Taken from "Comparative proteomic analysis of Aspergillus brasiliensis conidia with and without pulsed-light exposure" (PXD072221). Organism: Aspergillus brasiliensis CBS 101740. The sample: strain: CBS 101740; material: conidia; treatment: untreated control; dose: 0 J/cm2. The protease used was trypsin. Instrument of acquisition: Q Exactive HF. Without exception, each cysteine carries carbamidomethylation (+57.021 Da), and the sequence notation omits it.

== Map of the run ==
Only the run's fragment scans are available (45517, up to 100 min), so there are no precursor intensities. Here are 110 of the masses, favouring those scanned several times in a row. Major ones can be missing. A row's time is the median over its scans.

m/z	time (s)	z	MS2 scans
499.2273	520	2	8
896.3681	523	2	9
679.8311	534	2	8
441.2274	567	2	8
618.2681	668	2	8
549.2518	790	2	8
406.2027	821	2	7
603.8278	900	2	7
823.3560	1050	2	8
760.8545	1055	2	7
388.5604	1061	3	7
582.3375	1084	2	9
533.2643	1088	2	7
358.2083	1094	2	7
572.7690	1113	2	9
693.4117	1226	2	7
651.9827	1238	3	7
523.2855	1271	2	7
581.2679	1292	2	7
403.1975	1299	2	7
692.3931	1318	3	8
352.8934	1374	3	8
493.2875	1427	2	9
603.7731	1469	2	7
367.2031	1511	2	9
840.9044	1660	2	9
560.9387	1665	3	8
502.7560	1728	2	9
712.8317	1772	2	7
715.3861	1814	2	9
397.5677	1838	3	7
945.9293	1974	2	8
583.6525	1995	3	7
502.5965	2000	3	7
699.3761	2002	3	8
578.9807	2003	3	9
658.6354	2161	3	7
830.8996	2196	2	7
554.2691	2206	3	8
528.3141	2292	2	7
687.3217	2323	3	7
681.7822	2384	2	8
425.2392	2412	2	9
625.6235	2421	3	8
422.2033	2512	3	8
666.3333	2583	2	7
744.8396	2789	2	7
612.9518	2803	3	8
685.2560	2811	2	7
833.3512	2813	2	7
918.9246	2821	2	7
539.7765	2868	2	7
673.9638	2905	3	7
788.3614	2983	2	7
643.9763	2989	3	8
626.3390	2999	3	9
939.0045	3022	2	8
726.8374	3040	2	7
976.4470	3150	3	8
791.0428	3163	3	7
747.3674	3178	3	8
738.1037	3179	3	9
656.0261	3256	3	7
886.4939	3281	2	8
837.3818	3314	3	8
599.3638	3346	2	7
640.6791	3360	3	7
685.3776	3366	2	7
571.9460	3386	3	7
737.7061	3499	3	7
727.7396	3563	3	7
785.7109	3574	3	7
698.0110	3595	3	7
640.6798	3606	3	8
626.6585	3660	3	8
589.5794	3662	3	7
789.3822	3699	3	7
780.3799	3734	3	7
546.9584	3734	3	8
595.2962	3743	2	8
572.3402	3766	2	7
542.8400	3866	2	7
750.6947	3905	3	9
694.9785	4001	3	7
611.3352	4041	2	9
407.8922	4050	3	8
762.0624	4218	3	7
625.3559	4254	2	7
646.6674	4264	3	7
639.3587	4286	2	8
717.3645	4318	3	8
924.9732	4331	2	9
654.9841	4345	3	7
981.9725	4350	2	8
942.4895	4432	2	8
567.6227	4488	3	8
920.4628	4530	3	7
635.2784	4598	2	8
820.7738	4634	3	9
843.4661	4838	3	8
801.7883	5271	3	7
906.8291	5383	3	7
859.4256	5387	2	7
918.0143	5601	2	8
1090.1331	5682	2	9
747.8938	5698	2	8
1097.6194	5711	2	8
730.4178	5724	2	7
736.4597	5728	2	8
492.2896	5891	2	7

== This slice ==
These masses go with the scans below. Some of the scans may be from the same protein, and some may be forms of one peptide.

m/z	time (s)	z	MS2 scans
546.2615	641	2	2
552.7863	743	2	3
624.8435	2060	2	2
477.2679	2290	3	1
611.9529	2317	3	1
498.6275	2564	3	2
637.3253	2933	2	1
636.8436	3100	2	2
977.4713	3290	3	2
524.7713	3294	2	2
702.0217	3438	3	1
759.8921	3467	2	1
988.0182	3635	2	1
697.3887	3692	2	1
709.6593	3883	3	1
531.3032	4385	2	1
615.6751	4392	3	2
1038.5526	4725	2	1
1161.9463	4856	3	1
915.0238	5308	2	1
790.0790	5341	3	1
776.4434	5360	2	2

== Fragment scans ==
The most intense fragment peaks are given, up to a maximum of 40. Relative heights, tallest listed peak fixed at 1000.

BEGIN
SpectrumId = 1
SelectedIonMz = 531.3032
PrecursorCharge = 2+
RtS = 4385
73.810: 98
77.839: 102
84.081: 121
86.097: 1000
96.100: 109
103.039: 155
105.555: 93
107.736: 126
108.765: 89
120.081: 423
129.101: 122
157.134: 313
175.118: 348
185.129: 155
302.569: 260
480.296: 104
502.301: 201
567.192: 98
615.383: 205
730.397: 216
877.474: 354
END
Annotated peaks:
175.118 → y1 +R
502.301 → y4 +LVD
615.383 → y5 +I
730.397 → y6 +D
877.474 → y7 +F
185.129 → b2 +LA
157.134 → a2
86.097 → Imm-L/I
120.081 → Imm-F
Call: LAFDILVDR [0.99]
Protein: Probable acetate kinase (ASPBRDRAFT_51827, A0A1L9UX41)

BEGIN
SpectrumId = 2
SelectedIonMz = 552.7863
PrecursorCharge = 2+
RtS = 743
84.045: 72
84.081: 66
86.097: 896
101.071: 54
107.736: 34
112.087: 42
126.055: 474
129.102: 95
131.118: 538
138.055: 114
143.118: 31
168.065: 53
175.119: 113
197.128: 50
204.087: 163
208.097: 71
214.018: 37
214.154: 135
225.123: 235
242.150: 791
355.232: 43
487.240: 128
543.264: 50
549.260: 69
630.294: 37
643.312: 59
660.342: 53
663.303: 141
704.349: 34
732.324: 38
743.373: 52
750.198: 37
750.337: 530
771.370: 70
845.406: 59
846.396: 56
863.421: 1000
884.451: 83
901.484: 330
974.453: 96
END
Annotated peaks: none made
Call: unknown

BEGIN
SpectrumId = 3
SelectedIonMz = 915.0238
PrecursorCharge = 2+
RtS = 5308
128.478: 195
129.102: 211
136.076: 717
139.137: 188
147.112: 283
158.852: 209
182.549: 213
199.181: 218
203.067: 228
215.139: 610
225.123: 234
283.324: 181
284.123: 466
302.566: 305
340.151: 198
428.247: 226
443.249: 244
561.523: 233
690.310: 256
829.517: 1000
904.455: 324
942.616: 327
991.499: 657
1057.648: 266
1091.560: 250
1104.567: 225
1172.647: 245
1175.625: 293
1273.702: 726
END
Annotated peaks:
829.517 → y7
942.616 → y8 +I
1057.648 → y9 +D
1172.647 → y10 +D
1273.702 → y11 +T
443.249 → b4
199.181 → a2
Call: LLDTLTDDIPAFILIR [0.90]
Protein: Vps41 beta-propeller domain-containing protein (ASPBRDRAFT_51785, A0A1L9UWN0)

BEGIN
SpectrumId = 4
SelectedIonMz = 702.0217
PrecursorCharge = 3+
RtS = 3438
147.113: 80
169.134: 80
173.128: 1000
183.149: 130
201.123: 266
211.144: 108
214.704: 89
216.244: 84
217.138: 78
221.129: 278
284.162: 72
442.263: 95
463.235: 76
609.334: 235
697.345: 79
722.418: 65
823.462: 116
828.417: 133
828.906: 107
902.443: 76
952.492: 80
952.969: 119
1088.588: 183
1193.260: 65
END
Annotated peaks:
147.113 → y1 +K
609.334 → y5
722.418 → y6 +L
823.462 → y7 +T
1088.588 → y9 +HQ
828.417 → y14²⁺
201.123 → b2 +SI
284.162 → b3-H2O
173.128 → a2
183.149 → int. LP-CO
211.144 → int. LP
Call: SITFFDSAFHQTLPEHVK [0.90]
Protein: Probable acetate kinase (ASPBRDRAFT_51827, A0A1L9UX41)

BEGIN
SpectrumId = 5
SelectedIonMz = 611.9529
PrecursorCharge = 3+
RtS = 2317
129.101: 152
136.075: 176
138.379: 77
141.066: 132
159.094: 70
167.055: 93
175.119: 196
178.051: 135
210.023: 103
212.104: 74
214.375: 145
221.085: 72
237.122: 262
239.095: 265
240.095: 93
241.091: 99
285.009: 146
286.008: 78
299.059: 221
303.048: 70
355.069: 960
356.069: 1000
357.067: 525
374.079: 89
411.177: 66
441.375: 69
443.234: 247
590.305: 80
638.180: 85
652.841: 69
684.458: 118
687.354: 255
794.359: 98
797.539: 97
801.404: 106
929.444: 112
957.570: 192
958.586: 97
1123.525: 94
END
Annotated peaks:
175.119 → y1 +R
443.234 → y5
590.305 → y6 +F
687.354 → y7 +P
801.404 → y8 +N
929.444 → y9 +Q
1123.525 → y11 +GH
794.359 → y15-NH3²⁺
141.066 → b2-H2O
212.104 → b3-H2O
136.075 → Imm-Y
Call: GTAGYNFGHQNPFGGPGR [0.90]
Protein: Surfeit locus protein 4 (ASPBRDRAFT_121572, A0A1L9UQF8)

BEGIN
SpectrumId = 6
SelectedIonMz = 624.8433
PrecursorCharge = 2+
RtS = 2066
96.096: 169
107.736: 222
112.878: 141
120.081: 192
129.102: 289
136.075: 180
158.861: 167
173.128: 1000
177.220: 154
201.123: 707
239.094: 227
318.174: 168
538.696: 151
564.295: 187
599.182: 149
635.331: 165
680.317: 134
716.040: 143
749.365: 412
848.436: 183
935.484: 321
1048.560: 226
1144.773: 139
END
Annotated peaks:
564.295 → y6
635.331 → y7 +A
318.174 → y7²⁺
749.365 → y8 +N
848.436 → y9 +V
935.484 → y10 +S
1048.560 → y11 +L
201.123 → b2 +SI
129.102 → y1-H2O
173.128 → a2
Call: SILSVNAGSSSVK [0.99]
Protein: Probable acetate kinase (ASPBRDRAFT_51827, A0A1L9UX41)

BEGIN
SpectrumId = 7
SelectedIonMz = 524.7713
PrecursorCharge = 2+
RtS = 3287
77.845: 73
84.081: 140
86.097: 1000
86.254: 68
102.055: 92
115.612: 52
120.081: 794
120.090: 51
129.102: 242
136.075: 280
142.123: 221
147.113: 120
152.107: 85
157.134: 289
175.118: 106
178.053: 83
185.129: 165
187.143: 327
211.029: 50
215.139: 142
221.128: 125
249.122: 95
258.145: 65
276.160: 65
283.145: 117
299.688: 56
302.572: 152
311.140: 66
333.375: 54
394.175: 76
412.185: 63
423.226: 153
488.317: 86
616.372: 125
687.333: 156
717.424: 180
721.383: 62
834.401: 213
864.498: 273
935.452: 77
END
Annotated peaks:
147.113 → y1 +K
276.160 → y2 +E
423.226 → y3 +F
687.333 → y5 +YT
834.401 → y6 +F
935.452 → y7 +T
215.139 → b2 +LT
129.102 → y1-H2O
258.145 → y2-H2O
187.143 → a2
221.128 → int. TF-CO
249.122 → int. TF
283.145 → int. FY-CO
311.140 → int. FY
394.175 → int. TFY-H2O
412.185 → int. TFY
84.081 → Imm-K-NH3
86.097 → Imm-L/I
102.055 → Imm-E
120.081 → Imm-F
136.075 → Imm-Y
Call: LTFYTFEK [0.99]
Protein: Probable acetate kinase (ASPBRDRAFT_51827, A0A1L9UX41)

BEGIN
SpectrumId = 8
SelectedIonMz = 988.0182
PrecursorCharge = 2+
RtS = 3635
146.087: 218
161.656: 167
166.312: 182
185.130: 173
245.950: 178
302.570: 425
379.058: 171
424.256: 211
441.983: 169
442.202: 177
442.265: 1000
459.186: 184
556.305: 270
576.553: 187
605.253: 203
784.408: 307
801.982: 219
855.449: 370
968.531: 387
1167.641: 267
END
Annotated peaks:
442.265 → y4
556.305 → y5 +N
784.408 → y7 +VE
855.449 → y8 +A
968.531 → y9 +I
1167.641 → y11 +AQ
185.130 → b2 +AL
424.256 → y4-H2O
Call: ALTGTTDFAQIAVENPPTK with an M+1 precursor [0.90]
Protein: Probable acetate kinase (ASPBRDRAFT_51827, A0A1L9UX41)

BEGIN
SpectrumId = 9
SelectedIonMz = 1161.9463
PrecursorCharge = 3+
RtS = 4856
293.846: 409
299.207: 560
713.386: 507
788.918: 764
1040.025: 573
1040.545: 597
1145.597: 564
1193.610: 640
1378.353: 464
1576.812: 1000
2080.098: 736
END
Annotated peaks:
1576.812 → y14
788.918 → y14²⁺
1040.025 → y18²⁺
299.207 → b3 +LGK
1193.610 → b11
713.386 → int. PIPLYE
Call: LGKIEETFFGAPIPLYEPIESGEKDNIFISK with an M+2 precursor [0.60]
Protein: Rab GDP dissociation inhibitor (ASPBRDRAFT_115553, A0A1L9UXN8), if the peptide is right

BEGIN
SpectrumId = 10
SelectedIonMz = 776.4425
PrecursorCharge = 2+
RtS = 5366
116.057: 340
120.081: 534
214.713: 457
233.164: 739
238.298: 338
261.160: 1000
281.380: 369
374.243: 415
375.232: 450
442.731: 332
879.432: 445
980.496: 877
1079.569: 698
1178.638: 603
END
Annotated peaks:
375.232 → y3 +SLR
980.496 → y8
1079.569 → y9 +V
1178.638 → y10 +V
261.160 → b2 +FL
374.243 → b3 +I
233.164 → a2
120.081 → Imm-F
Call: FLIVVTFIEDSLR [0.90]
Protein: Surfeit locus protein 4 (ASPBRDRAFT_121572, A0A1L9UQF8)

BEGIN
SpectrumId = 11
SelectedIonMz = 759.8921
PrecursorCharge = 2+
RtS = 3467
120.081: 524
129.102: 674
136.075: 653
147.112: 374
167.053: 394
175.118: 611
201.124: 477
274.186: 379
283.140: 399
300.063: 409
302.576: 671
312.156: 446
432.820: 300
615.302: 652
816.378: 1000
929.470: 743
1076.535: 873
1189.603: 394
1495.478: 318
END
Annotated peaks:
175.118 → y1 +R
274.186 → y2 +V
615.302 → y5 +PDE
816.378 → y7 +SN
929.470 → y8 +L
1076.535 → y9 +F
1189.603 → y10 +L
201.124 → b2 +VT
312.156 → b3-H2O
120.081 → Imm-F
Call: VTELFLSNPDEVR [0.99]
Protein: Aminomethyltransferase (ASPBRDRAFT_149724, A0A1L9UQT6)

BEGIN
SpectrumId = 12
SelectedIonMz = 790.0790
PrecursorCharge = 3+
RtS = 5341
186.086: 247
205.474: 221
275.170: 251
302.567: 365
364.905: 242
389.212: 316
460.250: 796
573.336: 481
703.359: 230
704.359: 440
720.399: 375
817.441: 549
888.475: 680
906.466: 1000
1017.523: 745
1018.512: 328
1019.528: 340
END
Annotated peaks:
275.170 → y3 +AGK
389.212 → y4 +N
460.250 → y5 +A
573.336 → y6 +I
720.399 → y7 +F
906.466 → y9 +DA
704.359 → b6
817.441 → b7 +L
888.475 → b8 +A
1017.523 → b9 +E
186.086 → int. GQ
Call: KFVDDVLAEFGQIDAFIANAGK [0.90]
Protein: L-xylulose reductase (ASPBRDRAFT_46084, A0A1L9UB81)

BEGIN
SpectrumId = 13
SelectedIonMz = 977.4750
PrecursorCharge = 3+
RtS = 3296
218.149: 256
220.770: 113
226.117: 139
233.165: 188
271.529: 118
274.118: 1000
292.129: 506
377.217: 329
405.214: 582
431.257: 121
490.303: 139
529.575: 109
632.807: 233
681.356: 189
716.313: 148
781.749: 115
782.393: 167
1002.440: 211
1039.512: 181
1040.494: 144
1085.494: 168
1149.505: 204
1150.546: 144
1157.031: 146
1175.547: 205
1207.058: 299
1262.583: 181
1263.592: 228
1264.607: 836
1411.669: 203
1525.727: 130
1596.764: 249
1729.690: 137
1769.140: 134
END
Annotated peaks:
218.149 → y2 +AK
431.257 → y4 +NV
681.356 → y6 +SY
782.393 → y7 +T
1039.512 → y9 +EQ
1264.607 → y11 +PQ
632.807 → y11²⁺
1411.669 → y12 +F
1525.727 → y13 +N
1596.764 → y14 +A
1207.058 → y22²⁺
1263.592 → y23²⁺ +I
292.129 → b3 +GSF
405.214 → b4 +I
1150.546 → y10-NH3
274.118 → b3-H2O
377.217 → a4
226.117 → int. PQ
Call: GSFIITSSM(+15.99)SGHIANFPQEQTSYNVAK [0.90]
Protein: L-xylulose reductase (ASPBRDRAFT_46084, A0A1L9UB81)

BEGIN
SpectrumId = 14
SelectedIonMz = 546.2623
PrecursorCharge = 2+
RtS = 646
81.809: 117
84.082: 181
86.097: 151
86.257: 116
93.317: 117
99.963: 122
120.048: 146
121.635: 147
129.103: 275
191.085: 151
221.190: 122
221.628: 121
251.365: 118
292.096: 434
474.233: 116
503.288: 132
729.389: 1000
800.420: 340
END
Annotated peaks:
503.288 → y4
729.389 → y6 +PE
800.420 → y7 +A
474.233 → y8²⁺ +M(+15.99)
292.096 → b3 +SGM(+15.99)
86.097 → Imm-L/I
Call: SGM(+15.99)APETINR [0.90]
Protein: Rab GDP dissociation inhibitor (ASPBRDRAFT_115553, A0A1L9UXN8)

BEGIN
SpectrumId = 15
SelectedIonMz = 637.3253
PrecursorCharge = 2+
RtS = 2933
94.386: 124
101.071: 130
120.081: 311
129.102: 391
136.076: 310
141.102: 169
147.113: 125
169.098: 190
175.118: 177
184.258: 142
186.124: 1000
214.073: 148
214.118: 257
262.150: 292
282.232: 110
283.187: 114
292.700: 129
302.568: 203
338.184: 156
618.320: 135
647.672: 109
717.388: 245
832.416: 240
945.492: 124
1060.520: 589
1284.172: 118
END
Annotated peaks:
175.118 → y1 +R
262.150 → y2 +S
618.320 → y5 +QLD
717.388 → y6 +V
832.416 → y7 +D
945.492 → y8 +L
1060.520 → y9 +D
214.118 → b2 +NV
186.124 → a2
101.071 → Imm-Q
Call: NVDLDVQLDSR [0.99]
Protein: ABC transporter domain-containing protein (ASPBRDRAFT_46311, A0A1L9UBG9)

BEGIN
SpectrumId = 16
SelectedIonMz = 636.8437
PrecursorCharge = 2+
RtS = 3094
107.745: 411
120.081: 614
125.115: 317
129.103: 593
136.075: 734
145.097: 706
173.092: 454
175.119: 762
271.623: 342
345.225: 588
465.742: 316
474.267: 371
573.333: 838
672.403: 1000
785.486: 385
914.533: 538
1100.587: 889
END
Annotated peaks:
175.119 → y1 +R
345.225 → y3 +GL
474.267 → y4 +E
573.333 → y5 +V
672.403 → y6 +V
785.486 → y7 +L
914.533 → y8 +E
1100.587 → y10 +GE
173.092 → b2 +AT
145.097 → a2
Call: ATGEELVVEGLR [0.99]
Protein: Rab GDP dissociation inhibitor (ASPBRDRAFT_115553, A0A1L9UXN8)

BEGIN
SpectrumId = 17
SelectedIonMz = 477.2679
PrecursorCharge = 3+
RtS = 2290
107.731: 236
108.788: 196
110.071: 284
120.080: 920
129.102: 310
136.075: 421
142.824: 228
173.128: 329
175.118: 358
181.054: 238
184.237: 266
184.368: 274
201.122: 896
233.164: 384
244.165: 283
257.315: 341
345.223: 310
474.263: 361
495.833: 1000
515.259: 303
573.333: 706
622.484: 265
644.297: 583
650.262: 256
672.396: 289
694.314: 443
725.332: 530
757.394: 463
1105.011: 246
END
Annotated peaks:
175.118 → y1 +R
345.223 → y3 +GL
474.263 → y4 +E
573.333 → y5 +V
672.396 → y6 +V
515.259 → b5
644.297 → b6 +E
Call: RATGEELVVEGLR with an M+1 precursor [0.99]
Protein: Rab GDP dissociation inhibitor (ASPBRDRAFT_115553, A0A1L9UXN8)

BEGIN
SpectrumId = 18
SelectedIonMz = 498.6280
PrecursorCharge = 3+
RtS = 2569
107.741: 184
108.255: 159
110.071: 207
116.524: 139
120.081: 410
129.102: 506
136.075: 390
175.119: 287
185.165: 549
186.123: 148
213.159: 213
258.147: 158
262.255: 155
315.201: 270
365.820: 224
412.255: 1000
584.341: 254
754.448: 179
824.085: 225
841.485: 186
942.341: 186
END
Annotated peaks:
315.201 → y3 +PAK
412.255 → y4 +P
584.341 → y6 +TA
754.448 → y8 +GI
841.485 → y9 +S
213.159 → b2 +VI
129.102 → y1-H2O
185.165 → a2
258.147 → int. SGI
Call: VIAAAQVSGITAPPAK [0.90]
Protein: Probable acetate kinase (ASPBRDRAFT_51827, A0A1L9UX41)

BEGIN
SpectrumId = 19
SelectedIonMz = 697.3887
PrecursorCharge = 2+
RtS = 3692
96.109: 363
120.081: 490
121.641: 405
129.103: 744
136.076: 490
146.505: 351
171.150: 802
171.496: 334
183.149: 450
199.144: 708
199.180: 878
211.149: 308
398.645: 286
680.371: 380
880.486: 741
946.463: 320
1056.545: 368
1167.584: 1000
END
Annotated peaks:
680.371 → y6
880.486 → y8 +SL
1167.584 → y11 +TDA
199.180 → a2
136.076 → Imm-Y
Call: ILTDASLTLAYGR [0.70]
Protein: ABC transporter domain-containing protein (ASPBRDRAFT_46311, A0A1L9UBG9), if the peptide is right

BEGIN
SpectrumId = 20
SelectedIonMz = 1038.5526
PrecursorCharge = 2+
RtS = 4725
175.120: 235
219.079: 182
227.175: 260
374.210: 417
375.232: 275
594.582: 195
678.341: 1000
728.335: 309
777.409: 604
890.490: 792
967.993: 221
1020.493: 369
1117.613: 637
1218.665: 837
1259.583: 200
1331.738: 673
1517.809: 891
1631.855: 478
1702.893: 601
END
Annotated peaks:
175.120 → y1 +R
375.232 → y3 +VT
678.341 → y6 +STD
777.409 → y7 +V
890.490 → y8 +L
1117.613 → y10 +NI
1218.665 → y11 +T
1331.738 → y12 +L
1517.809 → y14 +GE
1631.855 → y15 +N
1702.893 → y16 +A
227.175 → b2 +LL
374.210 → b3 +M(+15.99)
219.079 → int. M(+15.99)A
Call: LLM(+15.99)ANGELTNILVSTDVTR [0.99]
Protein: Rab GDP dissociation inhibitor (ASPBRDRAFT_115553, A0A1L9UXN8)

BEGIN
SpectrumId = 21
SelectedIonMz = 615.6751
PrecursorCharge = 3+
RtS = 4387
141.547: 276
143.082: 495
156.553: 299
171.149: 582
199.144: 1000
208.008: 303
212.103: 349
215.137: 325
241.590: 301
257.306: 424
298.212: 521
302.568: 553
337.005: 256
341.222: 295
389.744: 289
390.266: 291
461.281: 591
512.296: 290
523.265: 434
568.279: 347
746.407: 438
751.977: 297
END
Annotated peaks: none made
Call: no confident match

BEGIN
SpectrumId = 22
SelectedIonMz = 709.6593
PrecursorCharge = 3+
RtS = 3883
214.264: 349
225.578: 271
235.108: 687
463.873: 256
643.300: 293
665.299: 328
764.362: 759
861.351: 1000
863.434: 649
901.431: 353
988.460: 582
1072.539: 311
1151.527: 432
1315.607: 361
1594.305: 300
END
Annotated peaks:
901.431 → y7
988.460 → y8 +S
1151.527 → y9 +Y
861.351 → b8
235.108 → a2
Call: DFVGHSM(+15.99)ALYSSDEYFLK with an M+2 precursor [0.60]
Protein: Rab GDP dissociation inhibitor (ASPBRDRAFT_115553, A0A1L9UXN8), if the peptide is right

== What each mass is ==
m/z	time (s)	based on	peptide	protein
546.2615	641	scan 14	SGM(+15.99)APETINR	Rab GDP dissociation inhibitor (A0A1L9UXN8)
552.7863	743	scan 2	unassigned	-
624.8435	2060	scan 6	SILSVNAGSSSVK	Probable acetate kinase (A0A1L9UX41)
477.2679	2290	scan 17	RATGEELVVEGLR with an M+1 precursor	Rab GDP dissociation inhibitor (A0A1L9UXN8)
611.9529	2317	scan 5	GTAGYNFGHQNPFGGPGR	Surfeit locus protein 4 (A0A1L9UQF8)
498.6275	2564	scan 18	VIAAAQVSGITAPPAK	Probable acetate kinase (A0A1L9UX41)
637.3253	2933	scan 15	NVDLDVQLDSR	ABC transporter domain-containing protein (A0A1L9UBG9)
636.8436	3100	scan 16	ATGEELVVEGLR	Rab GDP dissociation inhibitor (A0A1L9UXN8)
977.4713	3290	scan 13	GSFIITSSM(+15.99)SGHIANFPQEQTSYNVAK	L-xylulose reductase (A0A1L9UB81)
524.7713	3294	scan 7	LTFYTFEK	Probable acetate kinase (A0A1L9UX41)
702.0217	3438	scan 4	SITFFDSAFHQTLPEHVK	Probable acetate kinase (A0A1L9UX41)
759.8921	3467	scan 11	VTELFLSNPDEVR	Aminomethyltransferase (A0A1L9UQT6)
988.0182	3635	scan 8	ALTGTTDFAQIAVENPPTK with an M+1 precursor	Probable acetate kinase (A0A1L9UX41)
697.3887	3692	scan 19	ILTDASLTLAYGR (uncertain)	ABC transporter domain-containing protein (A0A1L9UBG9), if the peptide is right
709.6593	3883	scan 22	DFVGHSM(+15.99)ALYSSDEYFLK with an M+2 precursor (uncertain)	Rab GDP dissociation inhibitor (A0A1L9UXN8), if the peptide is right
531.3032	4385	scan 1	LAFDILVDR	Probable acetate kinase (A0A1L9UX41)
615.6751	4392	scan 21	unassigned	-
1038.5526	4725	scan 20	LLM(+15.99)ANGELTNILVSTDVTR	Rab GDP dissociation inhibitor (A0A1L9UXN8)
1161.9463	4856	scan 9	LGKIEETFFGAPIPLYEPIESGEKDNIFISK with an M+2 precursor (uncertain)	Rab GDP dissociation inhibitor (A0A1L9UXN8), if the peptide is right
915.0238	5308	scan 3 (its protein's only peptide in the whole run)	LLDTLTDDIPAFILIR	Vps41 beta-propeller domain-containing protein (A0A1L9UWN0) (rests on one peptide)
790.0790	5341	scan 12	KFVDDVLAEFGQIDAFIANAGK	L-xylulose reductase (A0A1L9UB81)
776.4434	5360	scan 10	FLIVVTFIEDSLR	Surfeit locus protein 4 (A0A1L9UQF8)

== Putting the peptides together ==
- Scans 1, 4, 6, 7, 8 and 18: 6 peptides of Probable acetate kinase (ASPBRDRAFT_51827, A0A1L9UX41). These scans cover residues 5-25, 29-44, 148-165, 290-308 and 312-320 of its 417 residues.
- Scans 5 and 10: 2 peptides of Surfeit locus protein 4 (ASPBRDRAFT_121572, A0A1L9UQF8). These scans cover residues 6-23 and 64-76 of its 303 residues.
- Scans 12 and 13: 2 peptides of L-xylulose reductase (ASPBRDRAFT_46084, A0A1L9UB81). These scans cover residues 128-149 and 191-217 of its 305 residues.
- Scans 14, 16, 17 and 20: 4 peptides of Rab GDP dissociation inhibitor (ASPBRDRAFT_115553, A0A1L9UXN8). These scans cover residues 85-103, 210-219 and 448-460 of its 468 residues. Scans 9 and 22 may belong here too.